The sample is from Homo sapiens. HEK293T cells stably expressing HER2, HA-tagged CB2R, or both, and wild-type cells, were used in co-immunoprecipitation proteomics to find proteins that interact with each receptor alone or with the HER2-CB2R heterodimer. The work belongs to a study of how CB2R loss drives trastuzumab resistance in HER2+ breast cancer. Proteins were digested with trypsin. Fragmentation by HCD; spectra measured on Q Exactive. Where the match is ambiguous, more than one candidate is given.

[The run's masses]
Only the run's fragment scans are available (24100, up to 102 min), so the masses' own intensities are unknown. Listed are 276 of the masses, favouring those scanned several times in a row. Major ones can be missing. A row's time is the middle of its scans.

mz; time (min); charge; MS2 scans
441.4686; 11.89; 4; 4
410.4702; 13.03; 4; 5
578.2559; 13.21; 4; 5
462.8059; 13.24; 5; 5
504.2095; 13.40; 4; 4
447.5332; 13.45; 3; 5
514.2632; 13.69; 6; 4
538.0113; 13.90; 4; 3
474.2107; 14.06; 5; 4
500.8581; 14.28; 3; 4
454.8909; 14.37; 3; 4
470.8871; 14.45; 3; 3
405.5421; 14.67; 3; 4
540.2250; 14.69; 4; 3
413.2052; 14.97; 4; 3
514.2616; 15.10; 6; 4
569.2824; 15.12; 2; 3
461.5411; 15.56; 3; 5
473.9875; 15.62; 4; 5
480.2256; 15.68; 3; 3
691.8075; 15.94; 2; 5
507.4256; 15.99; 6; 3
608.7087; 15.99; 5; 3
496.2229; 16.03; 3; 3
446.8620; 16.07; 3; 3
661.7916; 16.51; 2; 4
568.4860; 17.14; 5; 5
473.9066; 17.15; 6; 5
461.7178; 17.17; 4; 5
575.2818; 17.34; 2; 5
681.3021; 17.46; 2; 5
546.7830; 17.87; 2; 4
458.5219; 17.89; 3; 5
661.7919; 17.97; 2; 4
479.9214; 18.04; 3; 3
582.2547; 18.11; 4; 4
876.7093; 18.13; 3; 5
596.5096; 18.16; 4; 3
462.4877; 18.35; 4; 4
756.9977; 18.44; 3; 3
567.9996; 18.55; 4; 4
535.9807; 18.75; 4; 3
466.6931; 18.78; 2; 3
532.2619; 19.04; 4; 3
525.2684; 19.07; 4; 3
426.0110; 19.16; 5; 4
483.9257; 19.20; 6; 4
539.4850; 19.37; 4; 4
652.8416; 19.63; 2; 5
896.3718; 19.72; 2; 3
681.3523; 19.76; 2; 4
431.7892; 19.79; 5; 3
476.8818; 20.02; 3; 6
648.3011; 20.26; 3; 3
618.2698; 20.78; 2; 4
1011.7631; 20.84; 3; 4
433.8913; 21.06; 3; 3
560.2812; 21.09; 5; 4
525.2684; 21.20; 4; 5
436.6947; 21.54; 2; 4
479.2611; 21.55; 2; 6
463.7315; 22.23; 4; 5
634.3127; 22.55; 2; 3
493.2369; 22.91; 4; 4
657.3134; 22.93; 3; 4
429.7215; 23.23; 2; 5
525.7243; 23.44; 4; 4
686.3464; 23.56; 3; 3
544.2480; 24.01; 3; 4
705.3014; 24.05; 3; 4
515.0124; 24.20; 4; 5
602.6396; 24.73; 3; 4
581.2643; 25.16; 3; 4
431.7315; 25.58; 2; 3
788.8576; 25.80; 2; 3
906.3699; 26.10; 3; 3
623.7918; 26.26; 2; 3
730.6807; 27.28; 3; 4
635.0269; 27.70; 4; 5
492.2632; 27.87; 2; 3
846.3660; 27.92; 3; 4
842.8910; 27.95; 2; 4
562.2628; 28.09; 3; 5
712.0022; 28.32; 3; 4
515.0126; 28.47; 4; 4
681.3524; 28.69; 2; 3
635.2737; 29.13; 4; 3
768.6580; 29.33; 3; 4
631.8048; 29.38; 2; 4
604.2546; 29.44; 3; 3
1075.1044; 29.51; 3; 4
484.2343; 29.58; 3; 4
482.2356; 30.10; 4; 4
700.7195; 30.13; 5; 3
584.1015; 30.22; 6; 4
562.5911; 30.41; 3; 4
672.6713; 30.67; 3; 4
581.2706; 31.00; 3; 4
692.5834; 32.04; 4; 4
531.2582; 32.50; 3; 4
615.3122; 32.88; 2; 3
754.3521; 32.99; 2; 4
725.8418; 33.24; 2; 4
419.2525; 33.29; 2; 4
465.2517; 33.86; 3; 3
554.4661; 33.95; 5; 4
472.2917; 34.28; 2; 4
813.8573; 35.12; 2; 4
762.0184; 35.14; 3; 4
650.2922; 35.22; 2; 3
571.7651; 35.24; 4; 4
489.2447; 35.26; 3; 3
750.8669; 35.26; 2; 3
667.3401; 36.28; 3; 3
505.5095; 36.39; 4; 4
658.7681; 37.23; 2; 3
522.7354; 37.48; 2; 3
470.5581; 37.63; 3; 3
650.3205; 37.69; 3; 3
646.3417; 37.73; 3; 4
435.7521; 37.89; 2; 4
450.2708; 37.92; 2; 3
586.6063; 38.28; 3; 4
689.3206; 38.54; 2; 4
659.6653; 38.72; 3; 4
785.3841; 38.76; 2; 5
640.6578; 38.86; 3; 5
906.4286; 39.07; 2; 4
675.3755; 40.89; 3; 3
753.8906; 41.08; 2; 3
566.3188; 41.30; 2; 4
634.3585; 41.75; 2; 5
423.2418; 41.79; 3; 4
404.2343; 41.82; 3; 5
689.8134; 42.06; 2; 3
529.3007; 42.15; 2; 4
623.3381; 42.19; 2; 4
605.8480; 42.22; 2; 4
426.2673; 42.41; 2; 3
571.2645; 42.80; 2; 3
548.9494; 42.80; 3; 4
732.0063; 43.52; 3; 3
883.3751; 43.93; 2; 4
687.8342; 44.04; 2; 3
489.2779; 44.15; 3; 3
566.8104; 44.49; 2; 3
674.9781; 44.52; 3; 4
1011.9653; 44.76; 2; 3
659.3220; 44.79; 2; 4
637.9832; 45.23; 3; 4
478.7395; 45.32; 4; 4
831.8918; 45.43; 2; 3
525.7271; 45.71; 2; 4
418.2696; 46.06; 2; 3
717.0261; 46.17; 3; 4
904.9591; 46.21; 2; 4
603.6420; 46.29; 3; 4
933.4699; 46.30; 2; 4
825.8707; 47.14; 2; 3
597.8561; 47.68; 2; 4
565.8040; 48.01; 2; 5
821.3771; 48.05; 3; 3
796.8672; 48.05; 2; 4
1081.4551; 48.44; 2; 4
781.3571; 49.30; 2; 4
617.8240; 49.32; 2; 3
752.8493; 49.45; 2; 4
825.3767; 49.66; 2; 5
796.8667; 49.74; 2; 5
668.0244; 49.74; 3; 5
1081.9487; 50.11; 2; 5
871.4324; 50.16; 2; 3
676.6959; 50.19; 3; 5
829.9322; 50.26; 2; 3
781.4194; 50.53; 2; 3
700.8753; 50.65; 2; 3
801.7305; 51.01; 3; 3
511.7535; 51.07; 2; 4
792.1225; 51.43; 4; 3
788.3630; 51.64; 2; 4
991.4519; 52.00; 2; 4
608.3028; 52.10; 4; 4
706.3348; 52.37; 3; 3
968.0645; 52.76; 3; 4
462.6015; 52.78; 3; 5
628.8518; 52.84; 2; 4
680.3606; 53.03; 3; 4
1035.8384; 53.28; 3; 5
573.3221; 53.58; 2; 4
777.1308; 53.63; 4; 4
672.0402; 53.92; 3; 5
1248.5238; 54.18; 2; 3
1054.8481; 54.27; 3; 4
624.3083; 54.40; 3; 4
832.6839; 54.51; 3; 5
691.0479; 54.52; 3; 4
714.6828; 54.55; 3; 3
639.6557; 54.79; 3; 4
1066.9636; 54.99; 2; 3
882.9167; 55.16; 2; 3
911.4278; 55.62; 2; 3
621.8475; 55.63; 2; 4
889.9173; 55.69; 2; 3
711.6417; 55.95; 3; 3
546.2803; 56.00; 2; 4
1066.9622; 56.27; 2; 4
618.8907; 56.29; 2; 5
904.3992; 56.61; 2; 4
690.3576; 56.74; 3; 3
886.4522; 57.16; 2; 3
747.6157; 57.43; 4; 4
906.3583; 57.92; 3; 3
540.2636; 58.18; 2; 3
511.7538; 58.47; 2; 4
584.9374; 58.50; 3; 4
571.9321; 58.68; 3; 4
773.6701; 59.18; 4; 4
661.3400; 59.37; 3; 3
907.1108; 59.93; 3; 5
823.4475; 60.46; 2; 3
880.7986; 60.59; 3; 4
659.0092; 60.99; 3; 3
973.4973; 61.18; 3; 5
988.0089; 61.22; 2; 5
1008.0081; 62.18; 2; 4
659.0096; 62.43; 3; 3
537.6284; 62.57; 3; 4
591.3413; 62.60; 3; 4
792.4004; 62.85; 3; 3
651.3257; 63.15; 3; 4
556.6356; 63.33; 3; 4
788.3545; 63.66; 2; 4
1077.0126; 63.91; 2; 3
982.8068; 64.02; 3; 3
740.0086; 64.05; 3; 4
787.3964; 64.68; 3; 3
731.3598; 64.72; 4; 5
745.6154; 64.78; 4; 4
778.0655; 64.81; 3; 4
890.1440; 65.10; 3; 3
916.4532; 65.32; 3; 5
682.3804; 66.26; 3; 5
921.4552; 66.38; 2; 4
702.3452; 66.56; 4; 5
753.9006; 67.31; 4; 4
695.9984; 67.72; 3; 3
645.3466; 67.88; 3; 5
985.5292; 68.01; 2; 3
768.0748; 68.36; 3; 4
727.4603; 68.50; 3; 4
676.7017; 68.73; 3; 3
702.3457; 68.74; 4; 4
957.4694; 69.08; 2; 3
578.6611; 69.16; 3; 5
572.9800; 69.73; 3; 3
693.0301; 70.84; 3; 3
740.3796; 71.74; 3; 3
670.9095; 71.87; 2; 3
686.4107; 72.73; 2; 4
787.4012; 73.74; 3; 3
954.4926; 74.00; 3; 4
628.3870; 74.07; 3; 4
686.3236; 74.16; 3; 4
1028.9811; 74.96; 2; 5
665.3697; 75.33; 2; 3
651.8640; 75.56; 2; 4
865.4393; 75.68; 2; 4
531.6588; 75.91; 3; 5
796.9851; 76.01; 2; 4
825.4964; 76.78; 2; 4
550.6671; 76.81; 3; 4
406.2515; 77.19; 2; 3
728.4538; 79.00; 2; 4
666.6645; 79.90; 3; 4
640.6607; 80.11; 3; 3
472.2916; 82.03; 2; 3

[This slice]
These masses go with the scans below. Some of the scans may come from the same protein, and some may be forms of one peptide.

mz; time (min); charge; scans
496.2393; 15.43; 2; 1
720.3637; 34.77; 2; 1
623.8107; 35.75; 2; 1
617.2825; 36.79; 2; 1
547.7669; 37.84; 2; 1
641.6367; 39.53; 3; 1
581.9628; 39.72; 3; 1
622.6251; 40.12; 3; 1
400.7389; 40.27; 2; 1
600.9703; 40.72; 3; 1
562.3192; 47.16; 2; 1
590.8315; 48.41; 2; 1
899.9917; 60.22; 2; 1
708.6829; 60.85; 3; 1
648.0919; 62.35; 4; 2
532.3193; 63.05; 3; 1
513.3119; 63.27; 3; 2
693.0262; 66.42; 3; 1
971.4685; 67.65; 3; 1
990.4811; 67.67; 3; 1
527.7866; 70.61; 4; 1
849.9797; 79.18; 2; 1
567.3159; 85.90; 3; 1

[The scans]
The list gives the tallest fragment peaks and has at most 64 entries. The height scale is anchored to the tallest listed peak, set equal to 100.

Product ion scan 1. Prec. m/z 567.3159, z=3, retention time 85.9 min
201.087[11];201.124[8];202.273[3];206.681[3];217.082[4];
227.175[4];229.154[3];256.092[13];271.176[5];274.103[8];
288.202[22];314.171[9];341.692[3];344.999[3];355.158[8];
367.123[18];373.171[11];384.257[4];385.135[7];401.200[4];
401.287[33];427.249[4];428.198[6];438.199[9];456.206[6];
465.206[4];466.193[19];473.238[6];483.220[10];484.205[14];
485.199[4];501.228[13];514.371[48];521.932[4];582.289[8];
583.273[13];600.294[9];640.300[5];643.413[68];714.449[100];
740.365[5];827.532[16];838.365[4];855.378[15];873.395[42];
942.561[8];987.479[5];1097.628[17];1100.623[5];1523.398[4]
Marked peaks:
m/z 288.202: y2
m/z 401.287: y3
m/z 514.371: y4
m/z 643.413: y5
m/z 714.449: y6
m/z 827.532: y7
m/z 942.561: y8
m/z 1100.623: y10
m/z 501.228: b5
m/z 600.294: b6
m/z 873.395: b9
m/z 271.176: y2-NH3
m/z 384.257: y3-NH3
m/z 385.135: b4-NH3
m/z 483.220: b5-H2O
m/z 484.205: b5-NH3
m/z 582.289: b6-H2O
m/z 583.273: b6-NH3
m/z 640.300: b7-NH3
m/z 740.365: b8-H2O
m/z 855.378: b9-H2O
m/z 473.238: a5
m/z 201.087: int AE
m/z 201.124: int TV
m/z 217.082: int TD
m/z 227.175: int LL
m/z 256.092: int N[Deamidated]GT-H2O
m/z 274.103: int N[Deamidated]GT
m/z 314.171: int IAE
m/z 373.171: int N[Deamidated]GTV
m/z 401.200: int TDIA
Peptide call: QN[Deamidated]GTVVGTDIAELLLR - 99%

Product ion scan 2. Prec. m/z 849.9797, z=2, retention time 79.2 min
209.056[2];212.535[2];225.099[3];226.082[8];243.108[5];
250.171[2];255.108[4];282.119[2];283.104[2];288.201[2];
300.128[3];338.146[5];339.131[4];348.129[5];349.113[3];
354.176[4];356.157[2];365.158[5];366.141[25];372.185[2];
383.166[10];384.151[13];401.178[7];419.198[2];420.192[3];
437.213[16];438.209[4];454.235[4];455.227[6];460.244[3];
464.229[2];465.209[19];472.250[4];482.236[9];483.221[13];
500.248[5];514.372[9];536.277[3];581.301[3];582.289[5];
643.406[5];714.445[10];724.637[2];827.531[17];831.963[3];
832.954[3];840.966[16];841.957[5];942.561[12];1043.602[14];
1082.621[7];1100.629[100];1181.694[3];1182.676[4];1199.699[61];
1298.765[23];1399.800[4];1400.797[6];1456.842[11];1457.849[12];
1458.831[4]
Relative to scan 1, this peptide measures about 0.98 Da lighter. The peaks in common include scan 1's y2, y4, y5, y6, y7, y8 and y10. Moved by the same mass: that scan's b5 to 500.248.
Marked peaks:
m/z 288.201: y2
m/z 514.372: y4
m/z 643.406: y5
m/z 714.445: y6
m/z 827.531: y7
m/z 942.561: y8
m/z 1043.602: y9
m/z 1100.629: y10
m/z 1199.699: y11
m/z 1298.765: y12
m/z 1399.800: y13
m/z 1456.842: y14
m/z 243.108: b2
m/z 300.128: b3
m/z 401.178: b4
m/z 500.248: b5
m/z 1082.621: y10-H2O
m/z 1181.694: y11-H2O
m/z 1182.676: y11-NH3
m/z 225.099: b2-H2O
m/z 226.082: b2-NH3
m/z 282.119: b3-H2O
m/z 283.104: b3-NH3
m/z 383.166: b4-H2O
m/z 384.151: b4-NH3
m/z 482.236: b5-H2O
m/z 483.221: b5-NH3
m/z 581.301: b6-H2O
m/z 582.289: b6-NH3
m/z 472.250: a5
m/z 840.966: precursor-H2O^2+
m/z 372.185: int NGTV
m/z 1400.797: y13 isotope
m/z 1457.849: y14 isotope
Peptide call: QNGTVVGTDIAELLLR - 99%

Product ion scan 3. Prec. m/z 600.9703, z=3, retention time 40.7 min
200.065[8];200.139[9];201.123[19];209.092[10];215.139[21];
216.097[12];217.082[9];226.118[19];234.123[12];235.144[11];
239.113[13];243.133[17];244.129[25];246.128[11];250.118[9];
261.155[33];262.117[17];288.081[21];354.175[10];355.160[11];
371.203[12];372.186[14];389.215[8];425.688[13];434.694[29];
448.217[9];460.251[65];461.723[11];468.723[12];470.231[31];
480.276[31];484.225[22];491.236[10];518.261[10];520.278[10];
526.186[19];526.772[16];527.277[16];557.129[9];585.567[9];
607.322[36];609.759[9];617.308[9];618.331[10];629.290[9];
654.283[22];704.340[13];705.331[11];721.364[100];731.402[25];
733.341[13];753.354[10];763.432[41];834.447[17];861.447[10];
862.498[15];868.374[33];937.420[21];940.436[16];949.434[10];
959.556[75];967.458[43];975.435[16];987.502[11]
Marked peaks:
m/z 261.155: y2
m/z 389.215: y3
m/z 460.251: y4
m/z 607.322: y5
m/z 721.364: y6
m/z 834.447: y7
m/z 288.081: b2
m/z 526.186: b4
m/z 654.283: b5
m/z 753.354: b6
m/z 868.374: b7
m/z 434.694: b7^2+
m/z 967.458: b8
m/z 484.225: b8^2+
m/z 244.129: y2-NH3
m/z 371.203: y3-H2O
m/z 372.186: y3-NH3
m/z 704.340: y6-NH3
m/z 425.688: b7-H2O^2+
m/z 949.434: b8-H2O
m/z 217.082: int DT
m/z 234.123: int NF-CO
m/z 239.113: int TH
m/z 262.117: int NF
Peptide call: [Carbamidomethyl]-DDTHKVDVINFAQNK - 60%

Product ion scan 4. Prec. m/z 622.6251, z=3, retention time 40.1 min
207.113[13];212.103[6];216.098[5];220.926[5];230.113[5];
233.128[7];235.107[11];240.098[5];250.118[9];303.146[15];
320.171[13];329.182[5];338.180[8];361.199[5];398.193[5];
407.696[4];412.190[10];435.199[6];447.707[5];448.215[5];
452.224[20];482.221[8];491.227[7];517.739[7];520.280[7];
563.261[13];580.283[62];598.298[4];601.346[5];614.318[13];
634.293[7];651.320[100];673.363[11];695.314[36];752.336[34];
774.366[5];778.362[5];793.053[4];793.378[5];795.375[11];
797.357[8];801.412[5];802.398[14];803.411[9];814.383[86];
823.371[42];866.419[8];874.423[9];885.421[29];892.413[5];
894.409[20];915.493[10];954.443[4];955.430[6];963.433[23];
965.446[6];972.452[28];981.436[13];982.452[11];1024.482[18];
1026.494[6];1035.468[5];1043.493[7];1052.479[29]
Marked peaks:
m/z 338.180: y2
m/z 452.224: y3
m/z 651.320: y5
m/z 814.383: y6
m/z 407.696: y6^2+
m/z 885.421: y7
m/z 972.452: y8
m/z 1043.493: y9
m/z 320.171: b2
m/z 580.283: b4
m/z 695.314: b5
m/z 752.336: b6
m/z 823.371: b7
m/z 412.190: b7^2+
m/z 894.409: b8
m/z 447.707: b8^2+
m/z 981.436: b9
m/z 491.227: b9^2+
m/z 1052.479: b10
m/z 435.199: y3-NH3
m/z 634.293: y5-NH3
m/z 797.357: y6-NH3
m/z 954.443: y8-H2O
m/z 955.430: y8-NH3
m/z 303.146: b2-NH3
m/z 563.261: b4-NH3
m/z 963.433: b9-H2O
m/z 482.221: b9-H2O^2+
m/z 517.739: b10-H2O^2+
m/z 795.375: a7
m/z 866.419: a8
m/z 1024.482: a10
m/z 207.113: int AY-CO
m/z 212.103: int AAS-H2O
m/z 230.113: int AAS
m/z 235.107: int AY
Peptide call: YRPYDGAASAYAQNYR - 99%

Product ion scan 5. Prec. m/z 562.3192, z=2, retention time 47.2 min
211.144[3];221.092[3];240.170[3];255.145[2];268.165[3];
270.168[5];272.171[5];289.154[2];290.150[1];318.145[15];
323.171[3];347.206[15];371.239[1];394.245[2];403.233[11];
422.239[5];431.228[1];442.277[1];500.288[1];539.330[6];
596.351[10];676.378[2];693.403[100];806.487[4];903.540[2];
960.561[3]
Marked peaks:
m/z 272.171: y2
m/z 371.239: y3
m/z 442.277: y4
m/z 539.330: y5
m/z 270.168: y5^2+
m/z 596.351: y6
m/z 693.403: y7
m/z 347.206: y7^2+
m/z 806.487: y8
m/z 903.540: y9
m/z 960.561: y10
m/z 221.092: b2
m/z 318.145: b3
m/z 431.228: b4
m/z 255.145: y2-NH3
m/z 676.378: y7-NH3
m/z 290.150: a3
m/z 403.233: a4
m/z 211.144: int PL
m/z 268.165: int GPL
m/z 323.171: int PGPA
m/z 422.239: int PGPAV
Peptide call: YGPLPGPAVPR - 99%

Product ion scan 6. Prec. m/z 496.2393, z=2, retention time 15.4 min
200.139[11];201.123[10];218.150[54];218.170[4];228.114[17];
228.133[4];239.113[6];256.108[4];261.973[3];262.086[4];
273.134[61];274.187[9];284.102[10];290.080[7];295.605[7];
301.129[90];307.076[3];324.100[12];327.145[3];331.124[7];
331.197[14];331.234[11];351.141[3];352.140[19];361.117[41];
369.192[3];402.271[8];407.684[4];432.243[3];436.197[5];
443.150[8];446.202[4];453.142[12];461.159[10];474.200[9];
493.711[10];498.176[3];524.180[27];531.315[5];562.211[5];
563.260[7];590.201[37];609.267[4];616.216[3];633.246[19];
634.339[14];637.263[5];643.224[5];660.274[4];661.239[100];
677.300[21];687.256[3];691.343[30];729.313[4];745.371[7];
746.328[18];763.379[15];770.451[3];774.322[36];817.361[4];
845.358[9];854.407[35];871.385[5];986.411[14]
Marked peaks:
m/z 218.150: y2
m/z 331.234: y3
m/z 402.271: y4
m/z 531.315: y5
m/z 691.343: y6
m/z 854.407: y7
m/z 301.129: b2
m/z 461.159: b3
m/z 590.201: b4
m/z 295.605: b4^2+
m/z 661.239: b5
m/z 331.124: b5^2+
m/z 774.322: b6
m/z 845.358: b7
m/z 200.139: y2-H2O
m/z 201.123: y2-NH3
m/z 443.150: b3-H2O
m/z 643.224: b5-H2O
m/z 273.134: a2
m/z 633.246: a5
m/z 746.328: a6
m/z 817.361: a7
m/z 262.086: int C[Carbamidomethyl]E-CO
m/z 290.080: int C[Carbamidomethyl]E
m/z 324.100: int YC[Carbamidomethyl]
m/z 361.117: int C[Carbamidomethyl]EA
m/z 453.142: int YC[Carbamidomethyl]E
m/z 474.200: int C[Carbamidomethyl]EAI
m/z 524.180: int YC[Carbamidomethyl]EA
Peptide call: HYC[Carbamidomethyl]EAIAK - 99%

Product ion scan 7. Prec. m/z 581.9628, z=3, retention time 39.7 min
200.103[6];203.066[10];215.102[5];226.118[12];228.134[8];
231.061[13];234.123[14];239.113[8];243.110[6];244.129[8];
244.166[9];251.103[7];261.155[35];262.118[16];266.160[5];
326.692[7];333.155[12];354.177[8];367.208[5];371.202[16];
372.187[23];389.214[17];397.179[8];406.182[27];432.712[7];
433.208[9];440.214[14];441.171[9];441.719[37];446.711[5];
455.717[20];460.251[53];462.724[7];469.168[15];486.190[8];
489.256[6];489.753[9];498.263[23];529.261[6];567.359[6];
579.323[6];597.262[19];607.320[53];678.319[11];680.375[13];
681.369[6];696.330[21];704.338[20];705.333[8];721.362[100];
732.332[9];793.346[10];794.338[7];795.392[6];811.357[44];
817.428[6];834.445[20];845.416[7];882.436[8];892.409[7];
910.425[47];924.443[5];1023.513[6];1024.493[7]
Marked peaks:
m/z 261.155: y2
m/z 389.214: y3
m/z 460.251: y4
m/z 607.320: y5
m/z 721.362: y6
m/z 834.445: y7
m/z 231.061: b2
m/z 469.168: b4
m/z 597.262: b5
m/z 696.330: b6
m/z 811.357: b7
m/z 406.182: b7^2+
m/z 910.425: b8
m/z 455.717: b8^2+
m/z 1023.513: b9
m/z 244.129: y2-NH3
m/z 371.202: y3-H2O
m/z 372.187: y3-NH3
m/z 704.338: y6-NH3
m/z 678.319: b6-H2O
m/z 793.346: b7-H2O
m/z 794.338: b7-NH3
m/z 397.179: b7-H2O^2+
m/z 892.409: b8-H2O
m/z 446.711: b8-H2O^2+
m/z 203.066: a2
m/z 441.171: a4
m/z 882.436: a8
m/z 200.103: int AQ
m/z 215.102: int VD
m/z 228.134: int IN
m/z 234.123: int NF-CO
m/z 239.113: int TH
m/z 243.110: int QN
m/z 262.118: int NF
m/z 266.160: int HK
m/z 333.155: int NFA
m/z 367.208: int THK
Peptide call: DDTHKVDVINFAQNK - 99%

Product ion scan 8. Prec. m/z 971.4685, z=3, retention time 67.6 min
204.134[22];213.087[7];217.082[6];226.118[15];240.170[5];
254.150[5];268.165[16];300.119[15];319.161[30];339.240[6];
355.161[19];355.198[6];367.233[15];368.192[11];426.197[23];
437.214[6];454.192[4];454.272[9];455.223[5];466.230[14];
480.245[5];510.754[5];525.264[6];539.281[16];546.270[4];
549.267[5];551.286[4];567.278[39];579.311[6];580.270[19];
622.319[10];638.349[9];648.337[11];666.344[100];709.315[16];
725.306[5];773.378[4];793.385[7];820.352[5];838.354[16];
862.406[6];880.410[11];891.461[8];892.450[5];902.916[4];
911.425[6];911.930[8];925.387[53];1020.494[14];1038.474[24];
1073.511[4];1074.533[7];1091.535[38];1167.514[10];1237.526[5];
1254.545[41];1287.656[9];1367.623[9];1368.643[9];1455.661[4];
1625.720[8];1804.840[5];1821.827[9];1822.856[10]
Marked peaks:
m/z 204.134: y2
m/z 319.161: y3
m/z 466.230: y4
m/z 580.270: y5
m/z 709.315: y6
m/z 355.161: y6^2+
m/z 838.354: y7
m/z 925.387: y8
m/z 1038.474: y9
m/z 1167.514: y10
m/z 1254.545: y11
m/z 1367.623: y12
m/z 1625.720: y15
m/z 1821.827: y17
m/z 911.425: y17^2+
m/z 300.119: b3
m/z 454.192: b5
m/z 567.278: b6
m/z 666.344: b7
m/z 891.461: b9
m/z 1020.494: b10
m/z 1091.535: b11
m/z 1287.656: b13
m/z 820.352: y7-H2O
m/z 1237.526: y11-NH3
m/z 902.916: y17-NH3^2+
m/z 549.267: b6-H2O
m/z 648.337: b7-H2O
m/z 426.197: a5
m/z 539.281: a6
m/z 638.349: a7
m/z 213.087: int PD
m/z 217.082: int SE
m/z 226.118: int PQ
m/z 254.150: int PVG
m/z 268.165: int PGI
m/z 367.233: int PGIV
m/z 368.192: int PVGN
m/z 455.223: int PVGNS
m/z 480.245: int PDPGI
m/z 579.311: int PDPGIV
m/z 622.319: int PQEAPV
m/z 911.930: y17^2+ isotope
Peptide call: SPDPGIVPQEAPVGNSLSELSEENFDGK - 99%

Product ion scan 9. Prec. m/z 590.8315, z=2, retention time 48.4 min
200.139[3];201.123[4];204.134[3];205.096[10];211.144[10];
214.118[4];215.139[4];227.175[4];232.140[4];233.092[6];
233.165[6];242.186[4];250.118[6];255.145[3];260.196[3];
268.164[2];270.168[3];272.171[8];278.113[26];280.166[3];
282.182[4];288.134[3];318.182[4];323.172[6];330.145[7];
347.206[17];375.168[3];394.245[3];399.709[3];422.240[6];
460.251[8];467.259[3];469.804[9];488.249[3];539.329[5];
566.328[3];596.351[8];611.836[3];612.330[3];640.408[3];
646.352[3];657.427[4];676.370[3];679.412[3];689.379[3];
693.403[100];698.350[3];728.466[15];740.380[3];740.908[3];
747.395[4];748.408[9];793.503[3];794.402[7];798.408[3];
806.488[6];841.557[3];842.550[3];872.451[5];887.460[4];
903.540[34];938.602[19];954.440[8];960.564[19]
Relative to scan 5, the neutral mass is about 57.02 Da heavier. Recurring here: that scan's y5, y5^2+, y6, y7, y7^2+, y8, y9 and y10. Moved by the same mass: that scan's b2 to 278.113, b3 to 375.168, b4 to 488.249.
Marked peaks:
m/z 272.171: y2
m/z 539.329: y5
m/z 270.168: y5^2+
m/z 596.351: y6
m/z 693.403: y7
m/z 347.206: y7^2+
m/z 806.488: y8
m/z 903.540: y9
m/z 960.564: y10
m/z 278.113: b2
m/z 375.168: b3
m/z 488.249: b4
m/z 255.145: y2-NH3
m/z 250.118: a2
m/z 460.251: a4
m/z 211.144: int PL
m/z 268.164: int GPL
m/z 323.172: int PGPA
m/z 422.240: int PGPAV
Peptide call: [Carbamidomethyl]-YGPLPGPAVPR - 85%

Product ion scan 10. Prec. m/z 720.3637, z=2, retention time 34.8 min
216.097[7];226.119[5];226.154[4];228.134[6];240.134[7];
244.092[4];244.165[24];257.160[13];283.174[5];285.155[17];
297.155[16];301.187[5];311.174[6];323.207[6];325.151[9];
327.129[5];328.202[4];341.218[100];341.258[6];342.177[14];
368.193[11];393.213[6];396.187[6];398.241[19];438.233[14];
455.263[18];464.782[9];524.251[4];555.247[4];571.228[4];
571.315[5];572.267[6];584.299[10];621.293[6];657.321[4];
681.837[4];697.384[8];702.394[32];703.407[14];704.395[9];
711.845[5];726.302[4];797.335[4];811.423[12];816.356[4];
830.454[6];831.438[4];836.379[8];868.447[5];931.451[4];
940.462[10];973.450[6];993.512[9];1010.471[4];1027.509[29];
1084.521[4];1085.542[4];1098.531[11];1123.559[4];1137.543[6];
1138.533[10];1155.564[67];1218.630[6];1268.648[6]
Marked peaks:
m/z 244.165: y2
m/z 341.218: y3
m/z 455.263: y4
m/z 584.299: y5
m/z 697.384: y6
m/z 811.423: y7
m/z 940.462: y8
m/z 1027.509: y9
m/z 1098.531: y10
m/z 1155.564: y11
m/z 1268.648: y12
m/z 285.155: b3
m/z 342.177: b4
m/z 226.154: y2-H2O
m/z 323.207: y3-H2O
m/z 438.233: y4-NH3
m/z 1010.471: y9-NH3
m/z 1137.543: y11-H2O
m/z 1138.533: y11-NH3
m/z 726.302: b8-NH3
m/z 257.160: a3
m/z 711.845: precursor-NH3^2+
m/z 216.097: int GAS
m/z 228.134: int NL
m/z 244.092: int EN
Peptide call: [Carbamidomethyl]-GGIGASENLENPPK - 75%

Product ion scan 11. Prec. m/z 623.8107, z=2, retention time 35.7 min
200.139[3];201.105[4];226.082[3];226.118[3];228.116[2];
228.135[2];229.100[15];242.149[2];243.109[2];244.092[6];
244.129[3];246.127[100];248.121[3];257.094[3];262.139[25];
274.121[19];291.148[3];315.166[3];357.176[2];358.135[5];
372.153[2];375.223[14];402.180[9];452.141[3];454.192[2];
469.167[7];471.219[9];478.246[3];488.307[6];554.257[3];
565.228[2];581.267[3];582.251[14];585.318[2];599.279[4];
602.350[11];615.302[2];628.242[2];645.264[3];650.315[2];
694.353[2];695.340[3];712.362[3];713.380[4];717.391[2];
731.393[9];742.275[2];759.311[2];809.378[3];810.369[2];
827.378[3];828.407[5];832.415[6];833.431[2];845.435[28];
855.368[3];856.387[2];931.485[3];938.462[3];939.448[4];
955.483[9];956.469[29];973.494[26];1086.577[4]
Marked peaks:
m/z 262.139: y2
m/z 375.223: y3
m/z 488.307: y4
m/z 602.350: y5
m/z 731.393: y6
m/z 845.435: y7
m/z 973.494: y8
m/z 1086.577: y9
m/z 274.121: b2
m/z 402.180: b3
m/z 645.264: b5
m/z 759.311: b6
m/z 244.129: y2-H2O
m/z 585.318: y5-NH3
m/z 713.380: y6-H2O
m/z 828.407: y7-NH3
m/z 955.483: y8-H2O
m/z 956.469: y8-NH3
m/z 478.246: y8-H2O^2+
m/z 628.242: b5-NH3
m/z 742.275: b6-NH3
m/z 855.368: b7-NH3
m/z 246.127: a2
m/z 200.139: int NL-CO
m/z 226.082: int NE-H2O
m/z 228.135: int NL
m/z 242.149: int LQ
m/z 243.109: int QN
m/z 244.092: int NE
m/z 357.176: int ENL
m/z 358.135: int NEN
m/z 372.153: int QNE
m/z 471.219: int NENL
Peptide call: C[Carbamidomethyl]LQNENLIDK - 99%

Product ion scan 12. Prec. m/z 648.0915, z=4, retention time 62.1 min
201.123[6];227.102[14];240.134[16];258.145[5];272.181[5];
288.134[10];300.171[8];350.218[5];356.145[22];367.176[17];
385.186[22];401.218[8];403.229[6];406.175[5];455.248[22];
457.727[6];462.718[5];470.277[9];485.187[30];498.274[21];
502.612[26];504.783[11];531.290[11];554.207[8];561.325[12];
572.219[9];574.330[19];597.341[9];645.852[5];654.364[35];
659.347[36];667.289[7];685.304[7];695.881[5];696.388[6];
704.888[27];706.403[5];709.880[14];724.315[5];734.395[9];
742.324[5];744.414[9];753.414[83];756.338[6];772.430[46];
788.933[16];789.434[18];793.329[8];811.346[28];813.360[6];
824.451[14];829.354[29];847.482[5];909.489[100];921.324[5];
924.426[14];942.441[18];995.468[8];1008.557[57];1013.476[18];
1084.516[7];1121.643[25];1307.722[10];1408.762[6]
Marked peaks:
m/z 403.229: y3
m/z 531.290: y4
m/z 659.347: y5
m/z 772.430: y6
m/z 909.489: y7
m/z 455.248: y7^2+
m/z 1008.557: y8
m/z 504.783: y8^2+
m/z 1121.643: y9
m/z 561.325: y9^2+
m/z 1307.722: y10
m/z 654.364: y10^2+
m/z 1408.762: y11
m/z 704.888: y11^2+
m/z 753.414: y12^2+
m/z 502.612: y12^3+
m/z 788.933: y13^2+
m/z 824.451: y14^2+
m/z 258.145: b2
m/z 742.324: b6
m/z 829.354: b7
m/z 942.441: b8
m/z 1013.476: b9
m/z 1084.516: b10
m/z 645.852: y10-NH3^2+
m/z 695.881: y11-H2O^2+
m/z 744.414: y12-H2O^2+
m/z 240.134: b2-H2O
m/z 724.315: b6-H2O
m/z 811.346: b7-H2O
m/z 406.175: b7-H2O^2+
m/z 924.426: b8-H2O
m/z 462.718: b8-H2O^2+
m/z 995.468: b9-H2O
m/z 201.123: int SL
m/z 227.102: int PE
m/z 288.134: int TW
m/z 300.171: int WL
m/z 350.218: int LVH
m/z 356.145: int PEE
m/z 367.176: int PTW-H2O
m/z 385.186: int PTW
m/z 401.218: int TWL
m/z 485.187: int PEEE
m/z 498.274: int PTWL
m/z 572.219: int PEEES
m/z 597.341: int PTWLV
m/z 685.304: int PEEESL
m/z 734.395: int PTWLVH
m/z 696.388: y11-H2O^2+ isotope
m/z 789.434: y13^2+ isotope
Peptide call: EKPEEESLAAPTWLVHLQQVER - 99%

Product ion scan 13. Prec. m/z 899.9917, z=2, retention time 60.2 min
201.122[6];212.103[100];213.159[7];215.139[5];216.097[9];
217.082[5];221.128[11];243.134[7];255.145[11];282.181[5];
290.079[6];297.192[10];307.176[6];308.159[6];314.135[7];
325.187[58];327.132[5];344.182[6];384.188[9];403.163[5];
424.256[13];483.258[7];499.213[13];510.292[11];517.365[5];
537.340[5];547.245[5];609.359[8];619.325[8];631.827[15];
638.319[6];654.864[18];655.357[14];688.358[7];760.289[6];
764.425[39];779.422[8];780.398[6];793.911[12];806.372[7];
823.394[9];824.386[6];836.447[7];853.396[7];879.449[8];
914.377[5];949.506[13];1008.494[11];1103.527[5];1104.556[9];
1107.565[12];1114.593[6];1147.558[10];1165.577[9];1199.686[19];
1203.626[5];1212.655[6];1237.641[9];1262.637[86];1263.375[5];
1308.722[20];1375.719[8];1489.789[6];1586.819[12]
Marked peaks:
m/z 255.145: y2
m/z 384.188: y3
m/z 483.258: y4
m/z 764.425: y7
m/z 949.506: y9
m/z 1165.577: y11
m/z 1262.637: y12
m/z 631.827: y12^2+
m/z 1375.719: y13
m/z 688.358: y13^2+
m/z 1586.819: y15
m/z 793.911: y15^2+
m/z 213.159: b2
m/z 424.256: b4
m/z 537.340: b5
m/z 1203.626: b12
m/z 1147.558: y11-H2O
m/z 1114.593: b11-H2O
m/z 282.181: int PAL
m/z 314.135: int PSE
m/z 325.187: int IPN
m/z 499.213: int PSEGQ
m/z 510.292: int PALVE
m/z 609.359: int PALVEV
Peptide call: VIPNLPSEGQPALVEVH - 99%

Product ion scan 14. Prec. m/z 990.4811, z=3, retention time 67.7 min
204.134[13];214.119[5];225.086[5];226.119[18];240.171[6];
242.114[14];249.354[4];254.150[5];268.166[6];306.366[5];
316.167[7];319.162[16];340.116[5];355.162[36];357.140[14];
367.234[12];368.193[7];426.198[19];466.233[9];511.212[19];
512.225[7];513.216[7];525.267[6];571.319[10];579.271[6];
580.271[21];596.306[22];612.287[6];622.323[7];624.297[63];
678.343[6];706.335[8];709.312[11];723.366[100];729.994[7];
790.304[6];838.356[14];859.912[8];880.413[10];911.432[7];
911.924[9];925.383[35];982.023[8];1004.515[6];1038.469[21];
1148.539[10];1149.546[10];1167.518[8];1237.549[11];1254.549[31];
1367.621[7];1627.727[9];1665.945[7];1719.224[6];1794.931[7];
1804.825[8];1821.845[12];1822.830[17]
Compared with scan 8, the neutral mass is about 57.04 Da heavier. Recurring here: scan 8's y7, y8, y9, y10, y11, y12, y17 and y17^2+. Shifted by that mass: that scan's b7 to 723.366.
Marked peaks:
m/z 204.134: y2
m/z 319.162: y3
m/z 466.233: y4
m/z 580.271: y5
m/z 709.312: y6
m/z 355.162: y6^2+
m/z 838.356: y7
m/z 925.383: y8
m/z 1038.469: y9
m/z 1167.518: y10
m/z 1254.549: y11
m/z 1367.621: y12
m/z 1821.845: y17
m/z 911.432: y17^2+
m/z 242.114: b2
m/z 357.140: b3
m/z 511.212: b5
m/z 624.297: b6
m/z 723.366: b7
m/z 1148.539: b11
m/z 1804.825: y17-NH3
m/z 214.119: a2
m/z 596.306: a6
m/z 226.119: int PQ
m/z 254.150: int PVG
m/z 268.166: int PGI
m/z 367.234: int PGIV
m/z 368.193: int PVGN
m/z 426.198: int PQEA
m/z 622.323: int PQEAPV
m/z 1149.546: b11 isotope
Peptide call: [Carbamidomethyl]-SPDPGIVPQEAPVGNSLSELSEENFDGK - 70%

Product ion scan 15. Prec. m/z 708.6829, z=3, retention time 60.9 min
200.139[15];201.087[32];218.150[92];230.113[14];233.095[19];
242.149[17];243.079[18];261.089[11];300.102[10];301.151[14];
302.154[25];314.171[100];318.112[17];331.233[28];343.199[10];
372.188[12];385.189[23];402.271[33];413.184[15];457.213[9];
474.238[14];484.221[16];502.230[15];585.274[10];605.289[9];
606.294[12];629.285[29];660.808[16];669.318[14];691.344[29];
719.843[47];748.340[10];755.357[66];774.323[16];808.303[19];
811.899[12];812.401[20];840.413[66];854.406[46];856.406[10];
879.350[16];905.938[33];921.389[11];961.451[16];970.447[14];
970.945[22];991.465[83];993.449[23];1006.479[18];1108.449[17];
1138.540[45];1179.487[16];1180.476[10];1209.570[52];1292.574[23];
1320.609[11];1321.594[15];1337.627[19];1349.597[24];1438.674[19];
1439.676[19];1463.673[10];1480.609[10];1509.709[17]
Relative to scan 6, this peptide measures about 1132.56 Da heavier. The peaks in common include that scan's y2, y3, y4, y6 and y7.
Marked peaks:
m/z 218.150: y2
m/z 331.233: y3
m/z 402.271: y4
m/z 691.344: y6
m/z 854.406: y7
m/z 991.465: y8
m/z 1138.540: y9
m/z 1209.570: y10
m/z 605.289: y10^2+
m/z 1337.627: y11
m/z 669.318: y11^2+
m/z 1438.674: y12
m/z 719.843: y12^2+
m/z 1509.709: y13
m/z 755.357: y13^2+
m/z 811.899: y14^2+
m/z 840.413: y15^2+
m/z 905.938: y16^2+
m/z 970.447: y17^2+
m/z 314.171: b3
m/z 502.230: b5
m/z 200.139: y2-H2O
m/z 1320.609: y11-NH3
m/z 660.808: y11-NH3^2+
m/z 961.451: y17-H2O^2+
m/z 484.221: b5-H2O
m/z 474.238: a5
m/z 201.087: int AE
m/z 230.113: int TQ
m/z 233.095: int EM-CO
m/z 242.149: int GLA
m/z 243.079: int EM-H2O
m/z 261.089: int EM
m/z 300.102: int EMG-H2O
m/z 301.151: int ATQ
m/z 302.154: int MGL
m/z 318.112: int EMG
m/z 343.199: int GLAT
m/z 372.188: int ATQA
m/z 812.401: y14^2+ isotope
m/z 970.945: y17^2+ isotope
m/z 1439.676: y12 isotope
Peptide call: LAEMGLATQAFHYC[Carbamidomethyl]EAIAK - 99%

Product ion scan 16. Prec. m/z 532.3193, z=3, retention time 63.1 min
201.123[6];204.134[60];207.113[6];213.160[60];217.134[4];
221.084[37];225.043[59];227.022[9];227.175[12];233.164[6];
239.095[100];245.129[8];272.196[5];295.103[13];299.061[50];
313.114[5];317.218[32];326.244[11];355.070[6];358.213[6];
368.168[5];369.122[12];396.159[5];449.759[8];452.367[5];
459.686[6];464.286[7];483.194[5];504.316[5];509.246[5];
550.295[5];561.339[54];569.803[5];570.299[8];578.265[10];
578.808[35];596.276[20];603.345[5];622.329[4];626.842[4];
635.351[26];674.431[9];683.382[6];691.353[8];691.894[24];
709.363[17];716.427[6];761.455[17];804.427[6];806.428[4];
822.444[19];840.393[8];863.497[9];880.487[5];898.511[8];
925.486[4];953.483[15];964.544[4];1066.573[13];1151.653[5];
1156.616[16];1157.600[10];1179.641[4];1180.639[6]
Marked peaks: none made
Peptide call: unknown

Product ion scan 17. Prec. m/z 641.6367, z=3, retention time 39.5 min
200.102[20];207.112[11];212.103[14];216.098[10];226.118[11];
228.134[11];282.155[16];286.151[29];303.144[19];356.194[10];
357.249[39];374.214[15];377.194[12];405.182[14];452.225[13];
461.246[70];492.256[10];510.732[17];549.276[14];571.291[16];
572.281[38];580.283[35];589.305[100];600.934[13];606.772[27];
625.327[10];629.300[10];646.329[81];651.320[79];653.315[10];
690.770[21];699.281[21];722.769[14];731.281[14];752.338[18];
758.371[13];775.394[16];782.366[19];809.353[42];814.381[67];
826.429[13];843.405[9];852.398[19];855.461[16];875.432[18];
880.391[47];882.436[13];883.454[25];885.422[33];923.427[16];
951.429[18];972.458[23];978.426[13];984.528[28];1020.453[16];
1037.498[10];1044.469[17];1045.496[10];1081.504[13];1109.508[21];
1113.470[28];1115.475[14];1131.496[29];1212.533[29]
Compared with scan 4, this peptide measures about 57.03 Da heavier. The peaks in common include that scan's y3, y5, y6, y7 and y8. Moved by the same mass: that scan's b5 to 752.338, b6 to 809.353, b7 to 880.391, b8 to 951.429, b10 to 1109.508.
Marked peaks:
m/z 452.225: y3
m/z 580.283: y4
m/z 651.320: y5
m/z 814.381: y6
m/z 885.422: y7
m/z 972.458: y8
m/z 377.194: b2
m/z 752.338: b5
m/z 809.353: b6
m/z 405.182: b6^2+
m/z 880.391: b7
m/z 951.429: b8
m/z 1109.508: b10
m/z 1020.453: b9-H2O
m/z 510.732: b9-H2O^2+
m/z 852.398: a7
m/z 1081.504: a10
m/z 200.102: int GAA
Peptide call: [Carbamidomethyl]-YRPYDGAASAYAQNYR - 55%; or YRPYD[Carbamidomethyl]GAASAYAQNYR - 10%
Same sequence; the site is what is uncertain.

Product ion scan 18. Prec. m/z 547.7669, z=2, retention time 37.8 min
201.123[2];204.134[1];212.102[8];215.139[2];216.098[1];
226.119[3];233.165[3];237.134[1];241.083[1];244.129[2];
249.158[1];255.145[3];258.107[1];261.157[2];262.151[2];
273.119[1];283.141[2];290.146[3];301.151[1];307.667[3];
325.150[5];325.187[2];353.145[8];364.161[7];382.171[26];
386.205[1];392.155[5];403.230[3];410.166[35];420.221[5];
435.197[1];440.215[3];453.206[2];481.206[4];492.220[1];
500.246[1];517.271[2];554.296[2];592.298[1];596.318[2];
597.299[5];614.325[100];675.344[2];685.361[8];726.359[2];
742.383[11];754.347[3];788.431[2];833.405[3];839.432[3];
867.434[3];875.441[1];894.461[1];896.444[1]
Marked peaks:
m/z 290.146: y2
m/z 403.230: y3
m/z 517.271: y4
m/z 614.325: y5
m/z 307.667: y5^2+
m/z 685.361: y6
m/z 742.383: y7
m/z 839.432: y8
m/z 420.221: y8^2+
m/z 353.145: b4
m/z 410.166: b5
m/z 481.206: b6
m/z 273.119: y2-NH3
m/z 386.205: y3-NH3
m/z 500.246: y4-NH3
m/z 596.318: y5-H2O
m/z 597.299: y5-NH3
m/z 440.215: y9-NH3^2+
m/z 392.155: b5-H2O
m/z 325.150: a4
m/z 382.171: a5
m/z 453.206: a6
m/z 212.102: int PN
m/z 226.119: int PGA
m/z 283.141: int APN
m/z 325.187: int PNL
Peptide call: [Gln->pyro-Glu]-QSGPGAPNLDR - 99%

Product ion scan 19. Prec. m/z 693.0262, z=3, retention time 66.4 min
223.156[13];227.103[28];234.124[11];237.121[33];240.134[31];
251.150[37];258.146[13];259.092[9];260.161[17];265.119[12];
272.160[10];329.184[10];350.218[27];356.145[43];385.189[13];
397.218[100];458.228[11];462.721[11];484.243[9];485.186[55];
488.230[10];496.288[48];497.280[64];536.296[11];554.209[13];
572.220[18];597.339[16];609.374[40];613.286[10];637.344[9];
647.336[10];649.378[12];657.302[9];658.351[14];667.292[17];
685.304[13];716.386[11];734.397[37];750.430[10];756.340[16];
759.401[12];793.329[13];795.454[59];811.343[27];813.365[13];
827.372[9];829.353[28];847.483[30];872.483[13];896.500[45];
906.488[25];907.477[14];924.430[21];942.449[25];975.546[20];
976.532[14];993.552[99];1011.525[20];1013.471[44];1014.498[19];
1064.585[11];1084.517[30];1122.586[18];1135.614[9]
Relative to scan 12, the neutral mass is about 512.28 Da lighter. Recurring here: scan 12's b2, b7, b8, b9 and b10. Moved by the same mass: scan 12's y7 to 397.218 (y3 here), y8 to 496.288 (y4 here), y9 to 609.374 (y5 here), y10 to 795.454 (y6 here), y11 to 896.500 (y7 here).
Marked peaks:
m/z 260.161: y2
m/z 397.218: y3
m/z 496.288: y4
m/z 609.374: y5
m/z 795.454: y6
m/z 896.500: y7
m/z 993.552: y8
m/z 497.280: y8^2+
m/z 1064.585: y9
m/z 1135.614: y10
m/z 258.146: b2
m/z 484.243: b4
m/z 613.286: b5
m/z 829.353: b7
m/z 942.449: b8
m/z 1013.471: b9
m/z 1084.517: b10
m/z 975.546: y8-H2O
m/z 976.532: y8-NH3
m/z 240.134: b2-H2O
m/z 811.343: b7-H2O
m/z 924.430: b8-H2O
m/z 462.721: b8-H2O^2+
m/z 223.156: int HL-CO
m/z 227.103: int PE
m/z 251.150: int HL
m/z 259.092: int EE
m/z 272.160: int SLA
m/z 350.218: int LVH
m/z 356.145: int PEE
m/z 385.189: int PTW
m/z 485.186: int PEEE
m/z 536.296: int WLVH
m/z 572.220: int PEEES
m/z 597.339: int PTWLV
m/z 685.304: int PEEESL
m/z 734.397: int PTWLVH
Peptide call: EKPEEESLAAPTWLVHLQ - 99%

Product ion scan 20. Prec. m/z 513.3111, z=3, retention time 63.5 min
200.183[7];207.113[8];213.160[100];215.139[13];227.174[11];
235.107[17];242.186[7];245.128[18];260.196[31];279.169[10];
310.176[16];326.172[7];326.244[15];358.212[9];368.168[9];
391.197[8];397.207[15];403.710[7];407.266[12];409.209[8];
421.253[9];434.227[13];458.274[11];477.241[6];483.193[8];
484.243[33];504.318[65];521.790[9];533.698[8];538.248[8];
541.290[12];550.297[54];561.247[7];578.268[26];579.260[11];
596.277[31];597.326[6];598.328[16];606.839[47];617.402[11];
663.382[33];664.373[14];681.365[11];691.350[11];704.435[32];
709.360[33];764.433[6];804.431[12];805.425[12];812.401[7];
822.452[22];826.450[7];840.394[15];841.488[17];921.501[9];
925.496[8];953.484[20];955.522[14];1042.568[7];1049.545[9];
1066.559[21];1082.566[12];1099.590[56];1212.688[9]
Marked peaks:
m/z 260.196: y2
m/z 407.266: y3
m/z 504.318: y4
m/z 617.402: y5
m/z 704.435: y6
m/z 841.488: y7
m/z 421.253: y7^2+
m/z 1042.568: y9
m/z 521.790: y9^2+
m/z 1099.590: y10
m/z 550.297: y10^2+
m/z 606.839: y11^2+
m/z 663.382: y12^2+
m/z 213.160: b2
m/z 326.244: b3
m/z 242.186: y2-H2O
m/z 1082.566: y10-NH3
m/z 541.290: y10-H2O^2+
m/z 598.328: y11-NH3^2+
m/z 227.174: int LI
m/z 245.128: int PF
m/z 358.212: int LPF
Peptide call: LVLIGSNHSLPFLK - 99%

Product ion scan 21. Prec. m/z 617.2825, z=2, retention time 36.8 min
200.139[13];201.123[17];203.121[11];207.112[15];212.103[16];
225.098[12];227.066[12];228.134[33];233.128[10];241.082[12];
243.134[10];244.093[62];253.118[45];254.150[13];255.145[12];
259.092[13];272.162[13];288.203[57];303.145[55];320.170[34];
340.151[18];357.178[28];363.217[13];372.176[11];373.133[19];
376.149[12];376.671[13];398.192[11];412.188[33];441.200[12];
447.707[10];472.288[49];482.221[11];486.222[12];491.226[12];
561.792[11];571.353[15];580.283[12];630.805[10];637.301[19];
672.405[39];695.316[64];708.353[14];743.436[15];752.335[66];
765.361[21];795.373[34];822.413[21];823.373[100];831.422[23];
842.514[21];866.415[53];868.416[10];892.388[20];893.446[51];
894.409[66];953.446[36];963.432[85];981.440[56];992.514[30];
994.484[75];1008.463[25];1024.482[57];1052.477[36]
Relative to scan 4, the neutral mass is about 632.30 Da lighter. Shared peaks include that scan's b6, b7, b7^2+, b8, b8^2+, b9, b9^2+ and b10. Shifted by that mass: that scan's y7 to 253.118 (y2 here), y8 to 340.151 (y3 here).
Marked peaks:
m/z 253.118: y2
m/z 340.151: y3
m/z 482.221: y5
m/z 320.170: b2
m/z 580.283: b4
m/z 695.316: b5
m/z 752.335: b6
m/z 376.671: b6^2+
m/z 823.373: b7
m/z 412.188: b7^2+
m/z 894.409: b8
m/z 447.707: b8^2+
m/z 981.440: b9
m/z 491.226: b9^2+
m/z 1052.477: b10
m/z 303.145: b2-NH3
m/z 963.432: b9-H2O
m/z 795.373: a7
m/z 866.415: a8
m/z 953.446: a9
m/z 1024.482: a10
m/z 244.093: int DGA
m/z 376.149: int PYD
Peptide call: YRPYDGAASAY - 99%

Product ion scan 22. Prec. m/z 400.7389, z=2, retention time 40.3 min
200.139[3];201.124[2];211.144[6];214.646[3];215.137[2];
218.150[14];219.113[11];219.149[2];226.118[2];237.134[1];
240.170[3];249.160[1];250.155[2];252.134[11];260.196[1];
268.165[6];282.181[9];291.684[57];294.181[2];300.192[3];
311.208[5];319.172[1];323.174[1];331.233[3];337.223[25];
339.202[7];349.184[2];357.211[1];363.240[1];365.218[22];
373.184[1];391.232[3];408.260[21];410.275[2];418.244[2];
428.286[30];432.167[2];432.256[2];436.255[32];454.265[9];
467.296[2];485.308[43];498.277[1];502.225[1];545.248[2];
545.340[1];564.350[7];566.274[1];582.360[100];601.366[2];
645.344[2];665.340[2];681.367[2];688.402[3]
Marked peaks:
m/z 218.150: y2
m/z 331.233: y3
m/z 428.286: y4
m/z 214.646: y4^2+
m/z 485.308: y5
m/z 582.360: y6
m/z 291.684: y6^2+
m/z 365.218: y7^2+
m/z 219.113: b2
m/z 373.184: b4
m/z 200.139: y2-H2O
m/z 201.124: y2-NH3
m/z 410.275: y4-H2O
m/z 211.144: int PL
m/z 252.134: int PGP
m/z 268.165: int GPL
m/z 282.181: int PLA
m/z 339.202: int GPLA
m/z 436.255: int PGPLA
Peptide call: AFPGPLAK - 99%

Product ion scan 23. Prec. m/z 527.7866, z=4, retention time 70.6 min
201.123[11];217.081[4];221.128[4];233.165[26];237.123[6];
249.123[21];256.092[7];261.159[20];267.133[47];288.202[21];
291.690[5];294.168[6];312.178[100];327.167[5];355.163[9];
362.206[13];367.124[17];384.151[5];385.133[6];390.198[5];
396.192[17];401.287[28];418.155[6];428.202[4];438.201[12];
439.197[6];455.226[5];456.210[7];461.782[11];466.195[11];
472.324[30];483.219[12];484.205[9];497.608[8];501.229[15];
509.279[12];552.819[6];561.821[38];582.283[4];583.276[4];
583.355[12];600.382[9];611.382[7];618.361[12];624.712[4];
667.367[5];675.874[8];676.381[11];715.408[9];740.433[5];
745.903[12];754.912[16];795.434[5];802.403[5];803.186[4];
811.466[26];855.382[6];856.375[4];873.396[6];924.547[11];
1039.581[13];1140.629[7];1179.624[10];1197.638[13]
Marked peaks:
m/z 312.178: y2
m/z 461.782: y7^2+
m/z 561.821: y9^2+
m/z 618.361: y10^2+
m/z 675.874: y11^2+
m/z 754.912: y13^2+
m/z 501.229: b5
m/z 873.396: b9
m/z 294.168: y2-H2O
m/z 552.819: y9-H2O^2+
m/z 667.367: y11-NH3^2+
m/z 745.903: y13-H2O^2+
m/z 795.434: y14-H2O^2+
m/z 384.151: b4-H2O
m/z 385.133: b4-NH3
m/z 483.219: b5-H2O
m/z 484.205: b5-NH3
m/z 582.283: b6-H2O
m/z 583.276: b6-NH3
m/z 855.382: b9-H2O
m/z 856.375: b9-NH3
m/z 676.381: y11^2+ isotope
Peptide call: QN[Deamidated]GTVVGTDIAELLLRDHR - 90%

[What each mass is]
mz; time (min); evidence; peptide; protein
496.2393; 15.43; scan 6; HYC[Carbamidomethyl]EAIAK; SEC16A
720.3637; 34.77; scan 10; [Carbamidomethyl]-GGIGASENLENPPK (uncertain); SEC16A, if the peptide is right
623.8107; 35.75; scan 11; C[Carbamidomethyl]LQNENLIDK; SEC16A
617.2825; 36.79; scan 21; YRPYDGAASAY; SEC16A
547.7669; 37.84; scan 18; [Gln->pyro-Glu]-QSGPGAPNLDR; SEC16A
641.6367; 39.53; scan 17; [Carbamidomethyl]-YRPYDGAASAYAQNYR (uncertain); SEC16A, if the peptide is right
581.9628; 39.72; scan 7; DDTHKVDVINFAQNK; SEC16A
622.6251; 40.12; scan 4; YRPYDGAASAYAQNYR; SEC16A
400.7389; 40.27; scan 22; AFPGPLAK; SEC16A
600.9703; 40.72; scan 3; [Carbamidomethyl]-DDTHKVDVINFAQNK (uncertain); SEC16A, if the peptide is right
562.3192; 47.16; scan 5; YGPLPGPAVPR; SEC16A
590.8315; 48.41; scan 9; [Carbamidomethyl]-YGPLPGPAVPR; SEC16A
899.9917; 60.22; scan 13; VIPNLPSEGQPALVEVH; SEC16A
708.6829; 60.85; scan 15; LAEMGLATQAFHYC[Carbamidomethyl]EAIAK; SEC16A
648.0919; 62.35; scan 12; EKPEEESLAAPTWLVHLQQVER; SEC16A
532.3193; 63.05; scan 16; unlabelled; -
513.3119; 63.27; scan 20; LVLIGSNHSLPFLK; SEC16A
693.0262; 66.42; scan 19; EKPEEESLAAPTWLVHLQ; SEC16A
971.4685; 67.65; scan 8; SPDPGIVPQEAPVGNSLSELSEENFDGK; SEC16A
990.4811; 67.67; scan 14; [Carbamidomethyl]-SPDPGIVPQEAPVGNSLSELSEENFDGK (uncertain); SEC16A, if the peptide is right
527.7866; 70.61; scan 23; QN[Deamidated]GTVVGTDIAELLLRDHR; SEC16A
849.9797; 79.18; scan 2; QNGTVVGTDIAELLLR; SEC16A
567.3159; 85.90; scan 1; QN[Deamidated]GTVVGTDIAELLLR; SEC16A

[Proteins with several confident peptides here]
- Scans 1, 2, 4, 5, 6, 7, 8, 9, 11, 12, 13, 15, 18, 19, 20, 21, 22 and 23: 16 peptides of Protein transport protein Sec16A (SEC16A, O15027). These scans cover residues 489-499, 1029-1039, 1199-1214, 1463-1479, 1496-1518, 1522-1531, 1547-1565, 1760-1773, 1813-1831, 1864-1885 and 2022-2049 of its 2357 residues. Scans 3, 10, 14 and 17 may belong here too.